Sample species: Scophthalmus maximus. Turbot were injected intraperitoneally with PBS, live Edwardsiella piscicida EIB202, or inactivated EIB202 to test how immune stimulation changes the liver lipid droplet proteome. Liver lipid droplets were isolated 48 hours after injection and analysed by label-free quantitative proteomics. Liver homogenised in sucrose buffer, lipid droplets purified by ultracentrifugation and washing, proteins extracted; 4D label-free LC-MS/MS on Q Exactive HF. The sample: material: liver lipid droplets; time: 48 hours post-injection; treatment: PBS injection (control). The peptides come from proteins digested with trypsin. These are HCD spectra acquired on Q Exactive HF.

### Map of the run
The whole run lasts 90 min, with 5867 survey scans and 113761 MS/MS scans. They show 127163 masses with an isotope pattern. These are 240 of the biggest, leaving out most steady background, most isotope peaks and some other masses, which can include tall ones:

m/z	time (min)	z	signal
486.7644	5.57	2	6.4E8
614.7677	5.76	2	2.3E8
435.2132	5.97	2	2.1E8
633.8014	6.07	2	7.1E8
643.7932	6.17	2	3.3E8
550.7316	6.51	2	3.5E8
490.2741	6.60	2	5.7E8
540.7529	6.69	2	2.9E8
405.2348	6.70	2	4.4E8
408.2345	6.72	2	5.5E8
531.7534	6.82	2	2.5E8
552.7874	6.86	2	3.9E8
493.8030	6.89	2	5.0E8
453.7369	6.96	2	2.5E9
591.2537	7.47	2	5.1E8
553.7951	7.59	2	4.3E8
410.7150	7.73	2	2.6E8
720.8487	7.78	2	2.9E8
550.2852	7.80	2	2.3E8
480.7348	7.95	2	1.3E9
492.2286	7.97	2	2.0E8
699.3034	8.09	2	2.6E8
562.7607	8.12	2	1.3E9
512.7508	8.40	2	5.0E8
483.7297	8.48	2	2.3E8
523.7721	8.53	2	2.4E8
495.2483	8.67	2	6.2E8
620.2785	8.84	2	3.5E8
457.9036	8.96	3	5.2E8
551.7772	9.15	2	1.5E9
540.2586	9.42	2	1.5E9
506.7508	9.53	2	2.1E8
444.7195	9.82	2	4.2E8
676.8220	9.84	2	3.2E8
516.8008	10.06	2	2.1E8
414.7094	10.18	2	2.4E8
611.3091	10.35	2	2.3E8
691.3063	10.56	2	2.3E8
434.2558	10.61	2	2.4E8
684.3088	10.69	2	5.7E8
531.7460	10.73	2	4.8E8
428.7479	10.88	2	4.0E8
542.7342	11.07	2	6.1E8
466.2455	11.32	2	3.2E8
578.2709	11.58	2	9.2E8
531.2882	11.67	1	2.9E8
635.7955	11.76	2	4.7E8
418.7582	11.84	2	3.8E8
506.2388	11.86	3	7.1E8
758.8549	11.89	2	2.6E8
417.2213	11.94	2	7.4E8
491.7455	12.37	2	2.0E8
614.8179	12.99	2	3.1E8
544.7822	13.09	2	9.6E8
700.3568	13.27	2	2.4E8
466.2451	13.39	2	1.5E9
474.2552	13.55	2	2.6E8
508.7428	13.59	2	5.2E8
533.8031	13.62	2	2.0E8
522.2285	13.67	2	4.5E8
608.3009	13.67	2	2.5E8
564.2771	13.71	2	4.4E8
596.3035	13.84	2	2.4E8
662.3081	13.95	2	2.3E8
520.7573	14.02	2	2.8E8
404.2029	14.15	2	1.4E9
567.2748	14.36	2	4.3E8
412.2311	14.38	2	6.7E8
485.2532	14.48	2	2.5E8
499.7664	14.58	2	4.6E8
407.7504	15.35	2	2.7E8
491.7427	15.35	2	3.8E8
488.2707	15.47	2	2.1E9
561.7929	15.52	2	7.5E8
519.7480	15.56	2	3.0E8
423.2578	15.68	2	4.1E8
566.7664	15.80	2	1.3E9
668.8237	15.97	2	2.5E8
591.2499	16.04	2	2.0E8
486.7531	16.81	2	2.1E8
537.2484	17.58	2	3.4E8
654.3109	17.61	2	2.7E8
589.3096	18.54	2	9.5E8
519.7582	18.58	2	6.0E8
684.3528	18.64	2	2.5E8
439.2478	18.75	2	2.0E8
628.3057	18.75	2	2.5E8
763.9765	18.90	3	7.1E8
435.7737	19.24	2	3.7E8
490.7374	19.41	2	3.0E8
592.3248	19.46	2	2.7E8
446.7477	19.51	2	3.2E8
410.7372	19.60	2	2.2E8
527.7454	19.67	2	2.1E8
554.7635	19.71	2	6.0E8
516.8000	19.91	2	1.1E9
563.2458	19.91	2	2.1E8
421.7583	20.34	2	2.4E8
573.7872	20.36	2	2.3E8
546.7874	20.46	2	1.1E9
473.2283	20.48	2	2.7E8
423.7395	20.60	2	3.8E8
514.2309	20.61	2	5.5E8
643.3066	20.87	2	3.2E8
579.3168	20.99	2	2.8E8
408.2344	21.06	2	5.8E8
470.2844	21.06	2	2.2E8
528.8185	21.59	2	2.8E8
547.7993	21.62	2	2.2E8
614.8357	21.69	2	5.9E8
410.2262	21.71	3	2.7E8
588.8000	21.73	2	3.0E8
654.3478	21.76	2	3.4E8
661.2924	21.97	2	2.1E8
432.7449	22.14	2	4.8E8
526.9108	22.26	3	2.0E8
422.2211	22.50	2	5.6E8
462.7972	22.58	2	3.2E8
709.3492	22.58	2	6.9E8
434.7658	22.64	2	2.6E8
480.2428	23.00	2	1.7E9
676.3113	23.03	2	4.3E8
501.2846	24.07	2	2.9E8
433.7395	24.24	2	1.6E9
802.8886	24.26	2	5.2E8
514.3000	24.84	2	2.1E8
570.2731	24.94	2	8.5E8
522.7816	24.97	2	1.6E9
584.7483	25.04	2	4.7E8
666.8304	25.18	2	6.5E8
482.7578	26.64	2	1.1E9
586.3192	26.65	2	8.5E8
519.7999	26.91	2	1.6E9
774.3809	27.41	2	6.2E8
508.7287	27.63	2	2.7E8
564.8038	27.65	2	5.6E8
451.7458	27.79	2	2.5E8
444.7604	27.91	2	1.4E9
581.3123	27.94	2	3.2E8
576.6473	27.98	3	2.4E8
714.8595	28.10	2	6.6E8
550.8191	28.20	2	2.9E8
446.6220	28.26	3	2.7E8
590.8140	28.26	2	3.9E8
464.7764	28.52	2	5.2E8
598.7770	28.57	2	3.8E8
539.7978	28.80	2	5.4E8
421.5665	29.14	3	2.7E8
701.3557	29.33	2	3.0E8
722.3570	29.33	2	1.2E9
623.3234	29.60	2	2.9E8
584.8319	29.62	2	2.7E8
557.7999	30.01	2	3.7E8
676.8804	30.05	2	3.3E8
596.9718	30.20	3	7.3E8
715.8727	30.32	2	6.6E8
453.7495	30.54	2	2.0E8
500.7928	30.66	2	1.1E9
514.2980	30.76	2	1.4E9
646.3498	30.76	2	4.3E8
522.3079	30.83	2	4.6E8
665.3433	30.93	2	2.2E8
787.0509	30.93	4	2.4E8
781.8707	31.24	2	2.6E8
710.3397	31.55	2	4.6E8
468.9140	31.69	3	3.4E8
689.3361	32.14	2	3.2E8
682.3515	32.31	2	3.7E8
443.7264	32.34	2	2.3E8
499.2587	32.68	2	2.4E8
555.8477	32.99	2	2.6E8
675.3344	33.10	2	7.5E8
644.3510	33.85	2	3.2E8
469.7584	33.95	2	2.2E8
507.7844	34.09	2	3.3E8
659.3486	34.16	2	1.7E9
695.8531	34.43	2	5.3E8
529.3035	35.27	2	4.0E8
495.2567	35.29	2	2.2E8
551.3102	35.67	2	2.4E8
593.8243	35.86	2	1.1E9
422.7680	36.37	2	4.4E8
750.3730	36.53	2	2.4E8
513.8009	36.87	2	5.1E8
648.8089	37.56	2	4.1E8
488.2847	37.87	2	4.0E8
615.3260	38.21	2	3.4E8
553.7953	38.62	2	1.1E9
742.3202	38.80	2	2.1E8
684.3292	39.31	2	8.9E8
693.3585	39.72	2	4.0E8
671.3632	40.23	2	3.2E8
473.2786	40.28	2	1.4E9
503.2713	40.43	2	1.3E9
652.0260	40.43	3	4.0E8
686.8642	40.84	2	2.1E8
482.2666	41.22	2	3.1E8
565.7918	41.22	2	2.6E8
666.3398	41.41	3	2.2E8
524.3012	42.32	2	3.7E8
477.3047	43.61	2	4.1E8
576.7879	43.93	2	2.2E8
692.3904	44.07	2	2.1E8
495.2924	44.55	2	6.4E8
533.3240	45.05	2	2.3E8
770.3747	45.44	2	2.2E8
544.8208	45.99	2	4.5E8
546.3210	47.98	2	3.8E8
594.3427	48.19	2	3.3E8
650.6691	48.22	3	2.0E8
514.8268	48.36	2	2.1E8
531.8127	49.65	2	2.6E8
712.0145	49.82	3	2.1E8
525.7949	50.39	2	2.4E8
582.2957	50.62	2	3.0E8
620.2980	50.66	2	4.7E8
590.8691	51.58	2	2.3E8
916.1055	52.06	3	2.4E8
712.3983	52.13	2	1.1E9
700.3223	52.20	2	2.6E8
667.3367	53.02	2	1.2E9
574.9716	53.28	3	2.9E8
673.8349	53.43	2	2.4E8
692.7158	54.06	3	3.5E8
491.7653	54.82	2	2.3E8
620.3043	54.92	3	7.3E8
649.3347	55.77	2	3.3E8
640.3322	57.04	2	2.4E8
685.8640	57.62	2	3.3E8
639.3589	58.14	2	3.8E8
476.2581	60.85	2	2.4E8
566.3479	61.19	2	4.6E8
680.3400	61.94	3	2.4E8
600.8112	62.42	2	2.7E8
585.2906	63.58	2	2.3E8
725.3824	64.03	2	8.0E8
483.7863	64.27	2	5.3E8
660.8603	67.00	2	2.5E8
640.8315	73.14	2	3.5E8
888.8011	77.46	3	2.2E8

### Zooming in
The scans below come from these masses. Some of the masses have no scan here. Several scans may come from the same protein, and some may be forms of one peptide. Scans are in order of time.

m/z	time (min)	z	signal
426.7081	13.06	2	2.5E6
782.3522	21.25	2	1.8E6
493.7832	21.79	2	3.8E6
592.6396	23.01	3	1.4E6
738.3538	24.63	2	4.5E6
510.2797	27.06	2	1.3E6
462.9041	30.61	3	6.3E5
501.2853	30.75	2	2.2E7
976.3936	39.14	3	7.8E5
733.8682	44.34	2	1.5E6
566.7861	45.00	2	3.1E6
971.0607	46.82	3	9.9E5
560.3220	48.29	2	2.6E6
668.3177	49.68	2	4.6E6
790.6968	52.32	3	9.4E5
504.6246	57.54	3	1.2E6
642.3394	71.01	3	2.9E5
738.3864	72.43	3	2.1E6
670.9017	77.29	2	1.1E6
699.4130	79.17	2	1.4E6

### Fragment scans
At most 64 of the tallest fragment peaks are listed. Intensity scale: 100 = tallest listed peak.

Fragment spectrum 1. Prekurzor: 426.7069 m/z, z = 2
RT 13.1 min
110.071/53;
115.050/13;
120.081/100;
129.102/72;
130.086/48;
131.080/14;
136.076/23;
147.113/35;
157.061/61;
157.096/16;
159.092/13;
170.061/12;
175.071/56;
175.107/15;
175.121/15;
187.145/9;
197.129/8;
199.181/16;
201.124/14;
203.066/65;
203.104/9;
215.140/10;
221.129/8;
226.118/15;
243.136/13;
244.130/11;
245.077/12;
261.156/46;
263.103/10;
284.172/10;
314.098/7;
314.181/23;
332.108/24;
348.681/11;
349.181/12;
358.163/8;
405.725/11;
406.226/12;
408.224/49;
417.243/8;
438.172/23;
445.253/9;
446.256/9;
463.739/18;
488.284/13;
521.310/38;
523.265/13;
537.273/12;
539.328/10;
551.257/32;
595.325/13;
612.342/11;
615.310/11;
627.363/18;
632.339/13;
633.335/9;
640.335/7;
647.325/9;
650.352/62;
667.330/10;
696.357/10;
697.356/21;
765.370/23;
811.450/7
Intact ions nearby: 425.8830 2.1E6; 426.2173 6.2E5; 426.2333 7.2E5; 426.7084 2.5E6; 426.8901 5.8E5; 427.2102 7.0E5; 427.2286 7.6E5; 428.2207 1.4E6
Labelled peaks: 120.08 -> immonium F, 129.10 -> y1-H2O+, 130.09 -> y1-NH3+, 147.11 -> y1+, 175.07 -> a2+, 203.07 -> b2+, 215.14 -> internal-EL-CO, 243.14 -> internal-EL, 244.13 -> y2-NH3+, 245.08 -> internal-DE, 261.16 -> y2+, 314.10 -> b3-H2O+, 332.11 -> b3+, 358.16 -> internal-DEL, 408.22 -> y3+, 521.31 -> y4+, 632.34 -> y5-H2O+, 650.35 -> y5+
Candidates, best first:
* SDELFNK - almost certain, 99%
Protein: Calreticulin (SMAX5B_022283, A0A2U9C5D6)

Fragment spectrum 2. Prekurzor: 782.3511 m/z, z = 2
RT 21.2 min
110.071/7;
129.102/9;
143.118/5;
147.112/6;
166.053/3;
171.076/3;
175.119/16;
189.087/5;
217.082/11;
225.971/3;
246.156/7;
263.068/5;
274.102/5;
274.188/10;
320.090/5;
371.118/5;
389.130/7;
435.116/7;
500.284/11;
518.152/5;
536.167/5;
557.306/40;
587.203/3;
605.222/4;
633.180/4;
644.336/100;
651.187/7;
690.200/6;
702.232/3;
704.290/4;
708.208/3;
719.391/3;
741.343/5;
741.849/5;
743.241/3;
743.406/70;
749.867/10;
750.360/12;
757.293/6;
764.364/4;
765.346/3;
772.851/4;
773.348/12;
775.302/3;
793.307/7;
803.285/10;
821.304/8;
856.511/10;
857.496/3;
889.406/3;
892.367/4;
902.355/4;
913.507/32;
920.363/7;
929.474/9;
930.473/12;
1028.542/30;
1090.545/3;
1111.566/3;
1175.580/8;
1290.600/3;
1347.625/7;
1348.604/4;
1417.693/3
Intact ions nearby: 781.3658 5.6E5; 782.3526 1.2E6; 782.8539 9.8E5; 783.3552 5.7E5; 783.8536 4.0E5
Labelled peaks: 175.12 -> y1+, 189.09 -> a2+, 217.08 -> b2+, 263.07 -> internal-DM[+15.9949], 274.10 -> b3+, 274.19 -> y2+, 320.09 -> internal-GDM[+15.9949], 371.12 -> b4-H2O+, 389.13 -> b4+, 435.12 -> internal-DGDM[+15.9949], 500.28 -> y4+, 518.15 -> b5-H2O+, 536.17 -> b5+, 557.31 -> y5+, 633.18 -> b6-H2O+, 644.34 -> y6+, 651.19 -> b6+, 690.20 -> b7-H2O+, 708.21 -> b7+, 743.41 -> y7+, 773.35 -> parent-H2O++, 793.31 -> a8+, 803.29 -> b8-H2O+, 821.30 -> b8+, 902.36 -> b9-H2O+, 913.51 -> y9+, 920.36 -> b9+, 1028.54 -> y10+, 1175.58 -> y11+, 1290.60 -> y12+, 1347.63 -> y13+
Candidates, best first:
* TDGDM[+15.9949]DGLVSGPEVR - almost certain, 99%
Protein: Calreticulin (SMAX5B_022283, A0A2U9C5D6)

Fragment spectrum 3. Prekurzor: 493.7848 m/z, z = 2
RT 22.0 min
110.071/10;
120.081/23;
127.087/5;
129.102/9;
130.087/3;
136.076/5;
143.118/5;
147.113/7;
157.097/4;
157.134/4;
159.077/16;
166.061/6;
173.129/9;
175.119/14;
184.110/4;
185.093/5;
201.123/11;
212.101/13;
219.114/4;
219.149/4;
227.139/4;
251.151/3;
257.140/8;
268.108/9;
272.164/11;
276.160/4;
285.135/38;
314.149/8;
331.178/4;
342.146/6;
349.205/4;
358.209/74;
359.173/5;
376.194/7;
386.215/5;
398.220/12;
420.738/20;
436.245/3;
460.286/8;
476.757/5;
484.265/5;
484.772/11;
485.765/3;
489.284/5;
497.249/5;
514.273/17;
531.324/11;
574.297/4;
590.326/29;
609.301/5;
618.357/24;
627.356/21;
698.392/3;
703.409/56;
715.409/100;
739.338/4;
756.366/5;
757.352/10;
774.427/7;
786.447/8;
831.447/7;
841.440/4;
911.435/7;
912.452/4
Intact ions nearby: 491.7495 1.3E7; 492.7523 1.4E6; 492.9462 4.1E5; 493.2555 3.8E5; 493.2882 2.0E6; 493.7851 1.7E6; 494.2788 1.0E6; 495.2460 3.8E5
Labelled peaks: 159.08 -> b2+, 175.12 -> y1+, 272.16 -> b3+, 349.21 -> y7-H2O++, 358.21 -> y7++, 460.29 -> y4+, 531.32 -> y5+, 618.36 -> y6+, 715.41 -> y7+
Candidates, best first:
* TGLPSATLAR - almost certain, 99%
Protein: Calreticulin (SMAX5B_022283, A0A2U9C5D6)
Likely interfering peptide: FHLTIGGSR [z=2] - 285.14 -> b2+, 376.19 -> y4+, 398.22 -> b3+, 590.33 -> y6+, 703.41 -> y7+

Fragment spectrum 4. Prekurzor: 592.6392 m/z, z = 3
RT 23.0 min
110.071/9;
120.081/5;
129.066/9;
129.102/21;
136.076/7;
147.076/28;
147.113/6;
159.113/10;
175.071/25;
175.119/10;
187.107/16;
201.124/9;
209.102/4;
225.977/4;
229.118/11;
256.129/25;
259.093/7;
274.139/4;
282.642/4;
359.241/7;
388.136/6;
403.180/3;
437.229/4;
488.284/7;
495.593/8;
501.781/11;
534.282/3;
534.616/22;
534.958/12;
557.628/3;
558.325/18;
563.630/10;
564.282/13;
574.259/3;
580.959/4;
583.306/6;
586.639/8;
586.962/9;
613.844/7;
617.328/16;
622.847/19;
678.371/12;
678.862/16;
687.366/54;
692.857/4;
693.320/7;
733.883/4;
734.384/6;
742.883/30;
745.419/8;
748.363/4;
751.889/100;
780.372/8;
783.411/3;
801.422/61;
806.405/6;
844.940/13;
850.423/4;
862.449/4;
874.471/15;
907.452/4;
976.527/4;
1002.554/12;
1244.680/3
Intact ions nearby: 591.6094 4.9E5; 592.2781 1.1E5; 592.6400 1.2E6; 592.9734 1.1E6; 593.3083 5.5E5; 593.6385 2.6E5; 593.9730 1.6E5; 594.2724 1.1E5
Labelled peaks: 147.08 -> a2+, 159.11 -> internal-SV-CO, 175.07 -> b2+, 175.12 -> y1+, 187.11 -> internal-SV, 201.12 -> internal-VE-CO, 229.12 -> internal-VE, 256.13 -> b3-H2O+, 259.09 -> internal-EE, 274.14 -> b3+, 359.24 -> y3+, 388.14 -> internal-EEE, 403.18 -> b4+, 488.28 -> y4+, 501.78 -> y8++, 534.62 -> y13+++, 558.33 -> y9++, 563.63 -> y14+++, 586.64 -> parent-H2O+++, 586.96 -> parent-NH3+++, 613.84 -> y10-H2O++, 617.33 -> y5+, 622.85 -> y10++, 678.37 -> y11-H2O++, 678.86 -> y11-NH3++, 687.37 -> y11++, 742.88 -> y12-H2O++, 745.42 -> y6+, 751.89 -> y12++, 801.42 -> y13++, 844.94 -> y14++, 874.47 -> y7+, 1002.55 -> y8+, 1244.68 -> y10+
Candidates, best first:
* SSVEEEIKEKEEAIR - almost certain, 99%
Protein: Calreticulin (SMAX5B_022283, A0A2U9C5D6)

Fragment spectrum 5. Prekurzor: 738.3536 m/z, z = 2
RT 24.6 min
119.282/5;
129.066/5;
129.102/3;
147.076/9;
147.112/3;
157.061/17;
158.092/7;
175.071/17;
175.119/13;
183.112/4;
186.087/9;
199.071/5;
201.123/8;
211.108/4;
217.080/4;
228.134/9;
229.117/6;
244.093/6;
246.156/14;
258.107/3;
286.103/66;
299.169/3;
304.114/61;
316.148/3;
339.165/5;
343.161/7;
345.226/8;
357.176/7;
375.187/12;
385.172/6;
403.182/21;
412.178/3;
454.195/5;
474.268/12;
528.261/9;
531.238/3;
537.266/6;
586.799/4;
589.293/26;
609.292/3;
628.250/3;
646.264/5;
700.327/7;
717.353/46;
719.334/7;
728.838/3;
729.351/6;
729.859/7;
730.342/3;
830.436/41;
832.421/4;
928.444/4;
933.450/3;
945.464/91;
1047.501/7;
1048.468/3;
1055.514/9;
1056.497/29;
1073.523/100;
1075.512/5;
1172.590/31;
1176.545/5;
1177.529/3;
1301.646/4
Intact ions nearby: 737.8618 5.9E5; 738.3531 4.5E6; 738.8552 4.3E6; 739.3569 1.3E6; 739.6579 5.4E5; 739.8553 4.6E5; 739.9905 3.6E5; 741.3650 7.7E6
Labelled peaks: 147.08 -> a2+, 157.06 -> b2-H2O+, 158.09 -> y1-NH3+, 175.07 -> b2+, 175.12 -> y1+, 199.07 -> internal-SE-H2O, 201.12 -> internal-EV-CO, 211.11 -> internal-EV-H2O, 217.08 -> internal-SE, 228.13 -> internal-VQ, 229.12 -> internal-EV, 244.09 -> internal-QD, 246.16 -> y2+, 286.10 -> b3-H2O+, 304.11 -> b3+, 316.15 -> internal-SEV, 339.17 -> internal-EVQ-H2O, 343.16 -> internal-VQD, 345.23 -> y3+, 357.18 -> internal-EVQ, 375.19 -> a4+, 385.17 -> b4-H2O+, 403.18 -> b4+, 474.27 -> y4+, 528.26 -> y9-H2O++, 531.24 -> b5+, 537.27 -> y9++, 586.80 -> y10++, 589.29 -> y5+, 646.26 -> b6+, 700.33 -> y6-NH3+, 717.35 -> y6+, 729.35 -> parent-H2O++, 729.86 -> parent-H2O++ M+1, 830.44 -> y7+, 928.44 -> y8-NH3+, 945.46 -> y8+, 1055.51 -> y9-H2O+, 1056.50 -> y9-NH3+, 1073.52 -> y9+, 1172.59 -> y10+
Candidates, best first:
* SSEVQDLQDEVAR - almost certain, 99%
Protein: Calreticulin (SMAX5B_022283, A0A2U9C5D6)

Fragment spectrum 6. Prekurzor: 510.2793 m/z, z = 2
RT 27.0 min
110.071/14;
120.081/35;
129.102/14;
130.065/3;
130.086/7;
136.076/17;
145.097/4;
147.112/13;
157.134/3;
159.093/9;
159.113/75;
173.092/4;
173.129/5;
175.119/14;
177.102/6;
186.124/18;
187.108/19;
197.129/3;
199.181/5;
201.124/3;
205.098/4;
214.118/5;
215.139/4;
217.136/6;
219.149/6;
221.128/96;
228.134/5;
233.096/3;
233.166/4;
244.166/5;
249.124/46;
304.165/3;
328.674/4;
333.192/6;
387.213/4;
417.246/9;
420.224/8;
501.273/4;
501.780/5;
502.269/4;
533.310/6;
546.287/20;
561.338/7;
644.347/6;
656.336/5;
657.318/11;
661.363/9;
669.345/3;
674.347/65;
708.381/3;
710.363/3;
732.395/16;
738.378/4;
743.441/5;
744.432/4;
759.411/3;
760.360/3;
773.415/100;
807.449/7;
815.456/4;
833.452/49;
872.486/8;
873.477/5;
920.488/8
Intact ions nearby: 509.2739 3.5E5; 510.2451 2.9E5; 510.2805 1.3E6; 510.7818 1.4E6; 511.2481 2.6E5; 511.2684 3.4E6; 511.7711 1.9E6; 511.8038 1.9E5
Labelled peaks: 129.10 -> y1-H2O+, 130.09 -> y1-NH3+, 147.11 -> y1+, 159.09 -> immonium W, 159.11 -> a2+, 187.11 -> b2+, 333.19 -> y2+, 420.22 -> y3+, 501.27 -> parent-H2O++, 501.78 -> parent-H2O++ M+1, 533.31 -> y4+, 644.35 -> y5-NH3+, 661.36 -> y5+, 732.40 -> y6+, 833.45 -> y7+
Candidates, best first:
* SVTAQLSWK - almost certain, 99%
Protein: Calreticulin (SMAX5B_022283, A0A2U9C5D6)
Likely interfering peptide: TFVQELER [z=2] - 175.12 -> y1+, 249.12 -> b2+, 417.25 -> y3+, 546.29 -> y4+, 674.35 -> y5+, 773.42 -> y6+, 920.49 -> y7+

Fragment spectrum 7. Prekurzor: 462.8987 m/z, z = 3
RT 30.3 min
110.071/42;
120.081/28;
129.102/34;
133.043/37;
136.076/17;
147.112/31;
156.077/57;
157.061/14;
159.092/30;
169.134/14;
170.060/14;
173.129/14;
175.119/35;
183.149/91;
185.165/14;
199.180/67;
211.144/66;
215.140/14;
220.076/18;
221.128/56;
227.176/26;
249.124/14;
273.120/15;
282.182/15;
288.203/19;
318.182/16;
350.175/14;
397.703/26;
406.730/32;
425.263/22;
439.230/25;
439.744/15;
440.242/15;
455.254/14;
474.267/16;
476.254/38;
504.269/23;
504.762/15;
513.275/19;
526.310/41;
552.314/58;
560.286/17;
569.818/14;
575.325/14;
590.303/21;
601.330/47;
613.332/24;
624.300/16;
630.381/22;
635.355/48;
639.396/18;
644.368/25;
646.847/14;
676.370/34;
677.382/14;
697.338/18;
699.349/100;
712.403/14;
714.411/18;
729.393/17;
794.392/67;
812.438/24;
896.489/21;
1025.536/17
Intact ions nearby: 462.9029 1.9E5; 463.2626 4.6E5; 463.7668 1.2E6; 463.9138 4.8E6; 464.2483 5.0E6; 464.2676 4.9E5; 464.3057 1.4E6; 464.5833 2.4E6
Labelled peaks: 110.07 -> immonium H, 133.04 -> a1+, 175.12 -> y1+, 220.08 -> a2+, 288.20 -> y2+, 425.26 -> y3+, 439.74 -> y7-H2O++, 440.24 -> y7-NH3++, 504.27 -> y8-H2O++, 504.76 -> y8-NH3++, 513.28 -> y8++, 526.31 -> y4+, 569.82 -> y9++, 613.33 -> y10++, 639.40 -> y5+, 896.49 -> y7+, 1025.54 -> y8+
Candidates, best first:
* C[+57.0215]SLEEQLTHIR with an M+1 precursor - almost certain, 99%
Protein: Calreticulin (SMAX5B_022283, A0A2U9C5D6)

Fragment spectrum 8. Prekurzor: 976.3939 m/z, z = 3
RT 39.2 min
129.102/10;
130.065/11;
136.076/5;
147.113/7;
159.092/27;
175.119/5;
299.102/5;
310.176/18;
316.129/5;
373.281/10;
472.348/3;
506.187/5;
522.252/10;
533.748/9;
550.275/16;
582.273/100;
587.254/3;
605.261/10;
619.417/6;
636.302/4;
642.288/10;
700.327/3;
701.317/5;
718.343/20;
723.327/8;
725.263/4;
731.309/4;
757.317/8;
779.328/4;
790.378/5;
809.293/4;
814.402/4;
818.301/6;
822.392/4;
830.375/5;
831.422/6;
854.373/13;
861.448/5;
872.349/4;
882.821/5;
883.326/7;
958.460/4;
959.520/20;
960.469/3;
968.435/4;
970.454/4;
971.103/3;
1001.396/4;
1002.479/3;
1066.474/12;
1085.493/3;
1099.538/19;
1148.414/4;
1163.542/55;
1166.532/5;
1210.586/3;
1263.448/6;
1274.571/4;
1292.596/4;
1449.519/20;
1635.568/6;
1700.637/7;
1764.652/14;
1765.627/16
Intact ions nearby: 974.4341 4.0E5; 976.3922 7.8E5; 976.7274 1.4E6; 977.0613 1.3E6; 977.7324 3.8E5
Labelled peaks: 129.10 -> y1-H2O+, 136.08 -> immonium Y, 147.11 -> y1+, 159.09 -> immonium W, 310.18 -> y2+, 316.13 -> internal-EW, 522.25 -> y4+, 533.75 -> y9++, 550.28 -> y10-CH4SO++, 582.27 -> y10++, 636.30 -> y5+, 642.29 -> b5+, 723.33 -> y6+, 725.26 -> b12++, 731.31 -> y12-NH3++, 757.32 -> b6+, 809.29 -> b13-H2O++, 818.30 -> b13++, 822.39 -> y7+, 872.35 -> b7+, 882.82 -> b14++, 883.33 -> b14++ M+1, 1001.40 -> b8+, 1066.47 -> y9+, 1099.54 -> y10-CH4SO+, 1148.41 -> b9+, 1163.54 -> y10+, 1263.45 -> b10+, 1274.57 -> y11-H2O+, 1292.60 -> y11+, 1449.52 -> b12+, 1635.57 -> b13+, 1700.64 -> b14-CH4SO+, 1764.65 -> b14+
Candidates, best first:
* KPDDWDDEM[+15.9949]DGEWEPPM[+15.9949]VSNPDYK - almost certain, 99%
Protein: Calreticulin (SMAX5B_022283, A0A2U9C5D6)

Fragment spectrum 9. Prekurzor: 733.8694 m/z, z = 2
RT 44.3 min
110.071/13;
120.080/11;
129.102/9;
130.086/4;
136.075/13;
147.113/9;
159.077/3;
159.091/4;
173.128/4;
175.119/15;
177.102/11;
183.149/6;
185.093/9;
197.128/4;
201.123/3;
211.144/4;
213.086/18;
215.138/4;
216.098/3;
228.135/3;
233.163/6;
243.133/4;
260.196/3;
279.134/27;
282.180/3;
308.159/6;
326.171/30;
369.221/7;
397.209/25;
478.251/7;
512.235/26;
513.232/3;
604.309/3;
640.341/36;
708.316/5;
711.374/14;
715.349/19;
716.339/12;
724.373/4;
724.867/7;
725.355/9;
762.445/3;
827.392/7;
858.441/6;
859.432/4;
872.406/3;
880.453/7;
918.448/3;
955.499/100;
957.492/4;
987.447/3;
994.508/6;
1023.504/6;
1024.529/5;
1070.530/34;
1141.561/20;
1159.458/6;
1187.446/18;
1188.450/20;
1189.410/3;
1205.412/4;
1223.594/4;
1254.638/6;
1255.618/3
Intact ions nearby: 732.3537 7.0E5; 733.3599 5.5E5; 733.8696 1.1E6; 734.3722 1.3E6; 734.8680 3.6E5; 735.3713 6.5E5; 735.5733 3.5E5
Labelled peaks: 120.08 -> immonium F, 175.12 -> y1+, 183.15 -> internal-PL-CO, 185.09 -> a2+, 211.14 -> internal-PL, 213.09 -> b2+, 282.18 -> internal-PLA, 308.16 -> b3-H2O+, 326.17 -> b3+, 369.22 -> y3+, 397.21 -> b4+, 478.25 -> y9++, 512.24 -> b5+, 640.34 -> y6+, 711.37 -> y7+, 724.87 -> parent-H2O++, 725.36 -> parent-NH3++, 827.39 -> b8+, 858.44 -> y8+, 955.50 -> y9+, 1070.53 -> y10+, 1141.56 -> y11+, 1254.64 -> y12+
Candidates, best first:
* DPLADPFAPSSPPR - almost certain, 99%
Protein: Calreticulin (SMAX5B_022283, A0A2U9C5D6)

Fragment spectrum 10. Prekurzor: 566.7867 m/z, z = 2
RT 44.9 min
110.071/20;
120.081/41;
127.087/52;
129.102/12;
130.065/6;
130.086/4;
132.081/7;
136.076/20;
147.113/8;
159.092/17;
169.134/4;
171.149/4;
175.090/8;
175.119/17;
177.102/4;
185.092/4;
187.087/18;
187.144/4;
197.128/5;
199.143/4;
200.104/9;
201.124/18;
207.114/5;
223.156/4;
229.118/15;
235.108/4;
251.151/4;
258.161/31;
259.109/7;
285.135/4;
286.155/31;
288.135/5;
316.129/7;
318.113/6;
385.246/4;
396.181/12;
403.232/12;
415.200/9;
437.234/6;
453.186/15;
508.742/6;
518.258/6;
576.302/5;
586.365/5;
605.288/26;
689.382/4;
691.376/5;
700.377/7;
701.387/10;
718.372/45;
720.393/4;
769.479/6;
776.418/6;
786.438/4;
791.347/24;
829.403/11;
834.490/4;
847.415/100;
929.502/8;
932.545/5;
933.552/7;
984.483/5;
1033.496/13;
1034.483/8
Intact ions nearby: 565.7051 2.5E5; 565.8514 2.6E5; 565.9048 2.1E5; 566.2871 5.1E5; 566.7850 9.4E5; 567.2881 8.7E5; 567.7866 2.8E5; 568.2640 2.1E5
Labelled peaks: 159.09 -> immonium W, 175.12 -> y1+, 201.12 -> internal-LS, 229.12 -> internal-DL, 258.16 -> a2+, 286.16 -> b2+, 288.14 -> internal-WE-CO, 316.13 -> internal-WE, 403.23 -> y3+, 415.20 -> b3+, 508.74 -> y8-NH3++, 518.26 -> y4+, 605.29 -> y5+, 718.37 -> y6+, 829.40 -> y7-H2O+, 847.42 -> y7+, 1033.50 -> y8+
Candidates, best first:
* VWELSDLDR - almost certain, 99%
Protein: Calreticulin (SMAX5B_022283, A0A2U9C5D6)

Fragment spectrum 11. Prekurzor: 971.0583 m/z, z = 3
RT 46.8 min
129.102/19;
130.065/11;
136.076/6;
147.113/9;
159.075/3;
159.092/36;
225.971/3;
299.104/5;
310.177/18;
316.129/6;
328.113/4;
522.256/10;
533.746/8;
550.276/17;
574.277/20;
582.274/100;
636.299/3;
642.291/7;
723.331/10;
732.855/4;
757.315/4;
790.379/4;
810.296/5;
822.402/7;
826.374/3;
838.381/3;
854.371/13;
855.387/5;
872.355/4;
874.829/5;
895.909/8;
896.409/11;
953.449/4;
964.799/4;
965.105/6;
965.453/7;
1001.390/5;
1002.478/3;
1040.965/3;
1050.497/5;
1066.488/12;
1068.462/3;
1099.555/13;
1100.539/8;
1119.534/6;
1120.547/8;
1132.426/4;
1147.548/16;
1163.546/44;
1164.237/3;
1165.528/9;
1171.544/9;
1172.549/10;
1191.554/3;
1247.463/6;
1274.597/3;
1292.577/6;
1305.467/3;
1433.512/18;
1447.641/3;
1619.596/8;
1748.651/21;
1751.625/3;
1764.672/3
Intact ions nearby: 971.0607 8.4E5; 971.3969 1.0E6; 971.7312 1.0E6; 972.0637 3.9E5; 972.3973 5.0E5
Relative to scan 8, the neutral mass is about 16.01 Da lighter. Shared peaks include scan 8's y5+, y6+, y7+, y9+, y9++, y10+, y10++ and y11+. Shifted by that mass, divided by the ion's charge: scan 8's b9+ to 1132.43, b10+ to 1247.46, b12+ to 1433.51, b13+ to 1619.60, b13++ to 810.30.
Labelled peaks: 129.10 -> y1-H2O+, 136.08 -> immonium Y, 147.11 -> y1+, 159.09 -> immonium W, 310.18 -> y2+, 316.13 -> internal-EW, 328.11 -> internal-PDD, 522.26 -> y4+, 533.75 -> y9++, 550.28 -> y10-CH4SO++, 582.27 -> y10++, 636.30 -> y5+, 642.29 -> b5+, 723.33 -> y6+, 757.32 -> b6+, 810.30 -> b13++, 822.40 -> y7+, 872.36 -> b7+, 874.83 -> b14++, 1001.39 -> b8+, 1066.49 -> y9+, 1132.43 -> b9+, 1163.55 -> y10+, 1247.46 -> b10+, 1292.58 -> y11+, 1433.51 -> b12+, 1619.60 -> b13+, 1748.65 -> b14+
Candidates, best first:
* KPDDWDDEMDGEWEPPM[+15.9949]VSNPDYK - almost certain, 99%
Protein: Calreticulin (SMAX5B_022283, A0A2U9C5D6)

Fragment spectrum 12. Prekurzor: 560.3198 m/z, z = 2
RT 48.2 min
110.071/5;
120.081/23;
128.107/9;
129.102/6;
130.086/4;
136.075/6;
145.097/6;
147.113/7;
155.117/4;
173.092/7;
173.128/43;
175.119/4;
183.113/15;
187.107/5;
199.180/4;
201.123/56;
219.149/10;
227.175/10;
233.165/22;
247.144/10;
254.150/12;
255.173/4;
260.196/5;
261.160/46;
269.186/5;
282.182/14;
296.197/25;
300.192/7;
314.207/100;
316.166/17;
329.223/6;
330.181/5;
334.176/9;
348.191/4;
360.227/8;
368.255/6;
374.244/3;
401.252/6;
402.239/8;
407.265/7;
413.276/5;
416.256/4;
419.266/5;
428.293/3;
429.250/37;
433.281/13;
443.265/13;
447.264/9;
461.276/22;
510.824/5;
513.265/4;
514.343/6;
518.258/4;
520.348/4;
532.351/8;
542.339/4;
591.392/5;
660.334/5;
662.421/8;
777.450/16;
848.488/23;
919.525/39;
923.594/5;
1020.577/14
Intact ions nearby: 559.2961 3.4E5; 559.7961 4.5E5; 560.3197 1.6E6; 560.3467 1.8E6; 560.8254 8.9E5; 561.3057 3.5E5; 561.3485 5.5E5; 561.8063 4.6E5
Labelled peaks: 120.08 -> immonium F, 129.10 -> y1-H2O+, 130.09 -> y1-NH3+, 147.11 -> y1+, 173.13 -> a2+, 183.11 -> b2-H2O+, 201.12 -> b2+, 254.15 -> b3-H2O+, 260.20 -> y2+, 296.20 -> y5++, 374.24 -> internal-LFL, 407.27 -> y3+, 520.35 -> y4+, 591.39 -> y5+, 662.42 -> y6+, 777.45 -> y7+, 848.49 -> y8+, 919.53 -> y9+, 1020.58 -> y10+
Candidates, best first:
* VTAADAALFLK - highly likely, 90%
Protein: Calreticulin (SMAX5B_022283, A0A2U9C5D6)

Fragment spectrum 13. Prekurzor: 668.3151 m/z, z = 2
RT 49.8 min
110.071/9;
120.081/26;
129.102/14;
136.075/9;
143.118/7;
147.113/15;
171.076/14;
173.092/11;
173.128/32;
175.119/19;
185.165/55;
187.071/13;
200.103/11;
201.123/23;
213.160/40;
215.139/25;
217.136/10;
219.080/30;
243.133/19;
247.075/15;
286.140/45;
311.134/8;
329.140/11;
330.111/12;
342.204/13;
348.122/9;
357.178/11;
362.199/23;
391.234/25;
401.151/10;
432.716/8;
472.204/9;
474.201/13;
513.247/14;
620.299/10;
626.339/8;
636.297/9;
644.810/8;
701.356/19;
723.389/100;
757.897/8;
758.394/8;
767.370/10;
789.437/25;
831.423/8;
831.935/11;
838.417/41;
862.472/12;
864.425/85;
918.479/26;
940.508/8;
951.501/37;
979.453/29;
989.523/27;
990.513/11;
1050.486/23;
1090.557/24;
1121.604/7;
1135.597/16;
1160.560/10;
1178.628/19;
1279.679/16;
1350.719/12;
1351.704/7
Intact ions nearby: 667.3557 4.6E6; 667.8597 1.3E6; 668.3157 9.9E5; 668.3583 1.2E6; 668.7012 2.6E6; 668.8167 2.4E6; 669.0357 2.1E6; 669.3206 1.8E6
Labelled peaks: 120.08 -> immonium F, 129.10 -> y1-H2O+, 147.11 -> y1+, 187.07 -> b2+, 286.14 -> b3+, 357.18 -> b4+, 391.23 -> y3+, 432.72 -> y8++, 472.20 -> b5+, 474.20 -> internal-PFGGD, 620.30 -> y6+, 767.37 -> y7+, 864.43 -> y8+, 979.45 -> y9+, 1050.49 -> y10+
Candidates, best first:
* ADVADPFGGDPFK - almost certain, 99%
Protein: Calreticulin (SMAX5B_022283, A0A2U9C5D6)
Likely interfering peptide: DMTAESLDDVLK [z=2] - 247.08 -> b2+, 348.12 -> b3+, 789.44 -> y7+, 918.48 -> y8+, 1090.56 -> y10+

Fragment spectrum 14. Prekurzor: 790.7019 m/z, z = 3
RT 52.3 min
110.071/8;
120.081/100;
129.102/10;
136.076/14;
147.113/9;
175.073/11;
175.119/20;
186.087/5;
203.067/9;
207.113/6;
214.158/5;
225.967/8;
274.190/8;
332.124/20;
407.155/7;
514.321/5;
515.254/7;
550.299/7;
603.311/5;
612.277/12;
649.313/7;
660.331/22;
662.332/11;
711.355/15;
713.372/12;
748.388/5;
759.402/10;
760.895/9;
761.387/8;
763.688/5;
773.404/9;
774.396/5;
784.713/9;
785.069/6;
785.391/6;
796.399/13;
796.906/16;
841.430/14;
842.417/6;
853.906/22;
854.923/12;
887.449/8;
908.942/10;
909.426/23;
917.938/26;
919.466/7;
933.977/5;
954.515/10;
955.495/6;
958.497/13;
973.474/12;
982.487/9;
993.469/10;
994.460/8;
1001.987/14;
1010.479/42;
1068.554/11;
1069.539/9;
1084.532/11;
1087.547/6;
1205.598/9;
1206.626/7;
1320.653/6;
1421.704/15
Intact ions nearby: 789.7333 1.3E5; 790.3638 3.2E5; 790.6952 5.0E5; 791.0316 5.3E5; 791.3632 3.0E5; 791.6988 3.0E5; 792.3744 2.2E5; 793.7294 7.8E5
Labelled peaks: 110.07 -> immonium H, 120.08 -> immonium F, 136.08 -> immonium Y, 175.07 -> a2+, 175.12 -> y1+, 186.09 -> internal-GQ, 203.07 -> b2+, 332.12 -> b3-H2O+, 407.16 -> b4+, 550.30 -> y4+, 603.31 -> y9++, 711.36 -> y11++, 713.37 -> y5+, 796.40 -> y13++, 796.91 -> y13++ M+1, 841.43 -> y6+, 853.91 -> y14++, 908.94 -> y15-H2O++, 909.43 -> y15-NH3++, 917.94 -> y15++, 954.52 -> y7+, 973.47 -> y16-NH3++, 1010.48 -> y17++, 1068.55 -> y8+, 1205.60 -> y9+, 1320.65 -> y10+, 1421.70 -> y11+
Candidates, best first:
* DSFGQQDAVTDHNIQYFLDR with an M+1 precursor - almost certain, 99%
Protein: Protein-serine/threonine kinase (SMAX5B_013017, A0A2U9CUH8)

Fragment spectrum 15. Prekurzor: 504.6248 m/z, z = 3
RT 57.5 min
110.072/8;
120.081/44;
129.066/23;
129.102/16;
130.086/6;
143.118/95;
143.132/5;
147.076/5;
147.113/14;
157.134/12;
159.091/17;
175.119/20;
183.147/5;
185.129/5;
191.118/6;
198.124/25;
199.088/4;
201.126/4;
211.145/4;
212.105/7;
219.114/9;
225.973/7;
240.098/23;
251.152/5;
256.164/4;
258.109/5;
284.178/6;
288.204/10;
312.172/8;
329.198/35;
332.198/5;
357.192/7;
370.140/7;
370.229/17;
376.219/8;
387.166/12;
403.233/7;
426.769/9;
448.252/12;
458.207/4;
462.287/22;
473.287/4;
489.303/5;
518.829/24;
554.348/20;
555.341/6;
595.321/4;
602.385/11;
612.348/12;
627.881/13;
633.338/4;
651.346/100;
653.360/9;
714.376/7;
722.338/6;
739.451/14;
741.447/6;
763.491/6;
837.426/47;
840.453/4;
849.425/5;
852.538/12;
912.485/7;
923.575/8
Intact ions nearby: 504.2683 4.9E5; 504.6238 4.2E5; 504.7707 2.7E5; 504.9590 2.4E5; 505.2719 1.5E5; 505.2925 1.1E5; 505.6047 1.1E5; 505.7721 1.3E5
Labelled peaks: 110.07 -> immonium H, 120.08 -> immonium F, 129.10 -> y1-H2O+, 130.09 -> y1-NH3+, 147.11 -> y1+, 240.10 -> b2-H2O+, 256.16 -> internal-ALA, 258.11 -> b2+, 332.20 -> internal-FAL, 370.23 -> y6++, 376.22 -> y3+, 387.17 -> b3-H2O+, 403.23 -> internal-FALA, 426.77 -> y7++, 458.21 -> b4-H2O+, 462.29 -> y8++, 489.30 -> y4+, 518.83 -> y9++, 554.35 -> y10++, 602.39 -> y5+, 627.88 -> y11++, 739.45 -> y6+, 852.54 -> y7+, 923.58 -> y8+
Candidates, best first:
* EQFALALHLITQK - almost certain, 99%
Protein: Calreticulin (SMAX5B_022283, A0A2U9C5D6)

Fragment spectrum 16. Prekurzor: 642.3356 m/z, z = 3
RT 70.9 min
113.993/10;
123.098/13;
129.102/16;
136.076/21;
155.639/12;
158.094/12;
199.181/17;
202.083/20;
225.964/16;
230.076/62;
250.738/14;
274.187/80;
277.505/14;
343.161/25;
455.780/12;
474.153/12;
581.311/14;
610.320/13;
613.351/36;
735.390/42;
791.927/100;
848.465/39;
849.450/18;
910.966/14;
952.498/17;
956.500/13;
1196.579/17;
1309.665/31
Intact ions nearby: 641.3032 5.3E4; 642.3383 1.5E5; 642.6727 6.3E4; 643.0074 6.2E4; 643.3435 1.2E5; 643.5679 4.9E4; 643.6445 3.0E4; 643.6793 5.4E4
Labelled peaks: 158.09 -> y1-NH3+, 202.08 -> a2+, 230.08 -> b2+, 274.19 -> y2+, 343.16 -> b3+, 581.31 -> b10-H2O++, 613.35 -> y10++, 735.39 -> y12++, 791.93 -> y13++, 848.47 -> y14++, 956.50 -> y8+
Candidates, best first:
* NDILEDLRPLIDEDVR - highly likely, 90%
Protein: Serine/threonine-protein kinase OSR1 (F2P81_019147, A0A6A4S8Z5)

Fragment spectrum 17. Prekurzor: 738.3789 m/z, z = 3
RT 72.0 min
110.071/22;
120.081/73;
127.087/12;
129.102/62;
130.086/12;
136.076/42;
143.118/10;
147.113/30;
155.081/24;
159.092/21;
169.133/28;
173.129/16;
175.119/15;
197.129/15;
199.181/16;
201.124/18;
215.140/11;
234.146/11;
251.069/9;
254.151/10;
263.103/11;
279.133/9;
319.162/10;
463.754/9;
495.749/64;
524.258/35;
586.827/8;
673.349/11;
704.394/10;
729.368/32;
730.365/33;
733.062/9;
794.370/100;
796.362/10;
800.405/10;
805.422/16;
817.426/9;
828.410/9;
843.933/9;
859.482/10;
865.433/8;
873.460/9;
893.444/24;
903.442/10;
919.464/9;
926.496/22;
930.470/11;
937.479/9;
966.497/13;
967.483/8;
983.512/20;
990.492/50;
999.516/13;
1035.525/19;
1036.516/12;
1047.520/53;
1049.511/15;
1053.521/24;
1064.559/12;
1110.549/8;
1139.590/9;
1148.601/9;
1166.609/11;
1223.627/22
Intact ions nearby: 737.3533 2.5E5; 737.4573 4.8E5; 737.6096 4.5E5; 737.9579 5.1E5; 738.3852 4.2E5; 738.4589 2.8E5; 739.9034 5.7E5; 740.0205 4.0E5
Labelled peaks: 120.08 -> immonium F, 127.09 -> internal-GP-CO, 129.10 -> y1-H2O+, 130.09 -> y1-NH3+, 147.11 -> y1+, 155.08 -> internal-GP, 169.13 -> internal-PV-CO, 173.13 -> internal-SI-CO, 197.13 -> internal-PV, 201.12 -> internal-SI, 215.14 -> internal-LT, 254.15 -> internal-GPV, 263.10 -> internal-FD, 319.16 -> y3+, 495.75 -> y10++, 524.26 -> y11++, 673.35 -> y7-CH4SO+, 704.39 -> b6+, 730.37 -> b14-NH3++, 794.37 -> y8+, 893.44 -> y9+, 926.50 -> y10-CH4SO+, 966.50 -> b8+, 967.48 -> b19-H2O++, 983.51 -> y11-CH4SO+, 990.49 -> y10+, 1035.53 -> b9-H2O+, 1047.52 -> y11+, 1053.52 -> b9+, 1148.60 -> b10-H2O+, 1166.61 -> b10+, 1223.63 -> b11+
Candidates, best first:
* IKFDSIFDSLGPVGGM[+15.9949]LTGDK - highly likely, 90%
Protein: Calreticulin (SMAX5B_022283, A0A2U9C5D6)

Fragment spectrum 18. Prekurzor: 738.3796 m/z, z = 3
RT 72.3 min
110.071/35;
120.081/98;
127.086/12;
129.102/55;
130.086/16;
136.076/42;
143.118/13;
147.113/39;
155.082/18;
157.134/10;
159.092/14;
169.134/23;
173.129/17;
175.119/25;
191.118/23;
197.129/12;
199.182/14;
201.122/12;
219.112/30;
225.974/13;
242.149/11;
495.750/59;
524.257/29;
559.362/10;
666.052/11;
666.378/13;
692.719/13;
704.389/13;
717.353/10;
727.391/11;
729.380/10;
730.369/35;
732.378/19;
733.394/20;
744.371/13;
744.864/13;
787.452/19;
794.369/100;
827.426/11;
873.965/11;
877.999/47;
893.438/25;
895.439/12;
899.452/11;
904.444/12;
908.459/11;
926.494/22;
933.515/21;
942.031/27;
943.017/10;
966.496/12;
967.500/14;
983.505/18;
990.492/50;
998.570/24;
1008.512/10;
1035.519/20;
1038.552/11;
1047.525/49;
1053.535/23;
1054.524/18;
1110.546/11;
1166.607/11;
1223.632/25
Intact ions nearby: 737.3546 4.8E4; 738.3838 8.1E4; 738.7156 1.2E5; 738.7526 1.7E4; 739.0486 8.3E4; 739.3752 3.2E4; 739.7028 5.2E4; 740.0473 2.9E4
The same precursor as scan 17 and at about the same time. Recurring here: scan 17's b11+, y1+, y8+, y9+, y10+, y10++, y11+ and y11++.
Labelled peaks: 120.08 -> immonium F, 127.09 -> internal-GP-CO, 129.10 -> y1-H2O+, 130.09 -> y1-NH3+, 147.11 -> y1+, 155.08 -> internal-GP, 169.13 -> internal-PV-CO, 173.13 -> internal-SI-CO, 197.13 -> internal-PV, 201.12 -> internal-SI, 495.75 -> y10++, 524.26 -> y11++, 704.39 -> b6+, 730.37 -> b14-NH3++, 732.38 -> parent-H2O+++, 794.37 -> y8+, 893.44 -> y9+, 926.49 -> y10-CH4SO+, 966.50 -> b8+, 967.50 -> b19-H2O++, 990.49 -> y10+, 1035.52 -> b9-H2O+, 1047.53 -> y11+, 1053.54 -> b9+, 1166.61 -> b10+, 1223.63 -> b11+
Candidates, best first:
* IKFDSIFDSLGPVGGM[+15.9949]LTGDK - highly likely, 90%
Protein: Calreticulin (SMAX5B_022283, A0A2U9C5D6)

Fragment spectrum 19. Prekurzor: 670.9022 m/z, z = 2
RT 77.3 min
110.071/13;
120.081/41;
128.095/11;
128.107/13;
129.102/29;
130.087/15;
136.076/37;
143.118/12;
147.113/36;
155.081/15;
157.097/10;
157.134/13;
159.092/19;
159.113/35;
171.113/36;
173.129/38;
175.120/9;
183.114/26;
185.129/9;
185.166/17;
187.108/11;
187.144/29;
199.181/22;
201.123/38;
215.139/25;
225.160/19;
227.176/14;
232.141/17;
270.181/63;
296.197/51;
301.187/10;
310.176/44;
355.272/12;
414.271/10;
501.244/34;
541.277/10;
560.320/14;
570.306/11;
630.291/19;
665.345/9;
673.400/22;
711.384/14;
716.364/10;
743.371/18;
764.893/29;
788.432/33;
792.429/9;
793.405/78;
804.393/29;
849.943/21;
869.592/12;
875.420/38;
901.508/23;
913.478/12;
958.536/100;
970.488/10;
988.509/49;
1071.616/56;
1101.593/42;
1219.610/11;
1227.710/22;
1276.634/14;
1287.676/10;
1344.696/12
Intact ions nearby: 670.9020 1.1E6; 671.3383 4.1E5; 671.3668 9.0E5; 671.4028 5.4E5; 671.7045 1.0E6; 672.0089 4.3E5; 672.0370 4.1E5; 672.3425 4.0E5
Labelled peaks: 129.10 -> y1-H2O+, 130.09 -> y1-NH3+, 143.12 -> a2+, 147.11 -> y1+, 159.09 -> immonium W, 171.11 -> b2+, 270.18 -> b3+, 560.32 -> y4+, 673.40 -> y5+, 788.43 -> y6+, 901.51 -> y7+, 958.54 -> y8+, 1071.62 -> y9+, 1227.71 -> y11+
Candidates, best first:
* IGVLGLDLWQVK - about even, 50%
* IGVIGLDLWQVK - about even, 50%
I/L variants: identical fragment masses.
Protein: Calreticulin (SMAX5B_022283, A0A2U9C5D6)

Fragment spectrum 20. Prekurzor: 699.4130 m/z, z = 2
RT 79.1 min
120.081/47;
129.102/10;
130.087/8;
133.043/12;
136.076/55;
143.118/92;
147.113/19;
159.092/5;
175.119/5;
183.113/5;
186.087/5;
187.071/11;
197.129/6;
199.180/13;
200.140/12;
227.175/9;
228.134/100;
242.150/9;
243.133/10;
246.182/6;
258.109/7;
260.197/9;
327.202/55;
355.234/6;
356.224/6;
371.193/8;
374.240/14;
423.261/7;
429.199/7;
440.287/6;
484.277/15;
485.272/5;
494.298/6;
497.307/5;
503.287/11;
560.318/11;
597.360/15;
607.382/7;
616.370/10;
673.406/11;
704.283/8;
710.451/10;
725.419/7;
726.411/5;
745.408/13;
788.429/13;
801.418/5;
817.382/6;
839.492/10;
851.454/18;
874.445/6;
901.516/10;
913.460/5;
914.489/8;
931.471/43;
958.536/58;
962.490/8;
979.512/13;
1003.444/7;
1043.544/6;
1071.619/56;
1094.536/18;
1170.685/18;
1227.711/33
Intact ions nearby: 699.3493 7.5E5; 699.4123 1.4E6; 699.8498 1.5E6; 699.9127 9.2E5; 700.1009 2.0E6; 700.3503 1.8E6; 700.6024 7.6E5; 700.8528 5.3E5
Labelled peaks: 129.10 -> y1-H2O+, 130.09 -> y1-NH3+, 143.12 -> a1+, 147.11 -> y1+, 159.09 -> immonium W, 200.14 -> a2+, 228.13 -> b2+, 246.18 -> y2+, 327.20 -> b3+, 374.24 -> y3+, 440.29 -> b4+, 497.31 -> b5+, 560.32 -> y4+, 673.41 -> y5+, 725.42 -> b7+, 788.43 -> y6+, 901.52 -> y7+, 958.54 -> y8+, 1071.62 -> y9+, 1170.69 -> y10+, 1227.71 -> y11+
Candidates, best first:
* [+57.0215]-IGVIGLDLWQVK - more likely than not, 65%
* [+57.0215]-IGVLGLDLWQVK - less likely, 20%
I/L variants: identical fragment masses.
Protein: Calreticulin (SMAX5B_022283, A0A2U9C5D6)

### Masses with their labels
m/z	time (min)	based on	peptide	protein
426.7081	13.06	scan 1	SDELFNK	Calreticulin (A0A2U9C5D6)
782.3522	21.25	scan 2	TDGDM[+15.9949]DGLVSGPEVR	Calreticulin (A0A2U9C5D6)
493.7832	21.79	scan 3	TGLPSATLAR	Calreticulin (A0A2U9C5D6)
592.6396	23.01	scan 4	SSVEEEIKEKEEAIR	Calreticulin (A0A2U9C5D6)
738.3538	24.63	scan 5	SSEVQDLQDEVAR	Calreticulin (A0A2U9C5D6)
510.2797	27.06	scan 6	SVTAQLSWK	Calreticulin (A0A2U9C5D6)
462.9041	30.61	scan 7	C[+57.0215]SLEEQLTHIR with an M+1 precursor	Calreticulin (A0A2U9C5D6)
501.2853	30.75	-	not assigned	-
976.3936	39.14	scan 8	KPDDWDDEM[+15.9949]DGEWEPPM[+15.9949]VSNPDYK	Calreticulin (A0A2U9C5D6)
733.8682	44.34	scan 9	DPLADPFAPSSPPR	Calreticulin (A0A2U9C5D6)
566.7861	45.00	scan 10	VWELSDLDR	Calreticulin (A0A2U9C5D6)
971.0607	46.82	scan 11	KPDDWDDEMDGEWEPPM[+15.9949]VSNPDYK	Calreticulin (A0A2U9C5D6)
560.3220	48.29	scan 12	VTAADAALFLK	Calreticulin (A0A2U9C5D6)
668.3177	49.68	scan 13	ADVADPFGGDPFK	Calreticulin (A0A2U9C5D6)
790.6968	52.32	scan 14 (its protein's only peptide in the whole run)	DSFGQQDAVTDHNIQYFLDR with an M+1 precursor	Protein-serine/threonine kinase (A0A2U9CUH8) (rests on one peptide)
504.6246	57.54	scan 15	EQFALALHLITQK	Calreticulin (A0A2U9C5D6)
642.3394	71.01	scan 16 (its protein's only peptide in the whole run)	NDILEDLRPLIDEDVR	Serine/threonine-protein kinase OSR1 (A0A6A4S8Z5) (rests on one peptide)
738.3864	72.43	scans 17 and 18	IKFDSIFDSLGPVGGM[+15.9949]LTGDK	Calreticulin (A0A2U9C5D6)
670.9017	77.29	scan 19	IGVLGLDLWQVK (I or L uncertain)	Calreticulin (A0A2U9C5D6)
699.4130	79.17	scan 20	[+57.0215]-IGVIGLDLWQVK (I or L uncertain)	Calreticulin (A0A2U9C5D6)

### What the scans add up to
- Scans 1, 2, 3, 4, 5, 6, 7, 8, 9, 10, 11, 12, 13, 15, 17, 18, 19 and 20: 16 peptides of Calreticulin (SMAX5B_022283, A0A2U9C5D6). These scans cover residues 250-273, 312-323, 400-410, 495-515, 533-541, 644-665, 671-680, 696-708, 765-779, 782-794, 821-831, 920-928, 1132-1144 and 1321-1334 of its 1354 residues.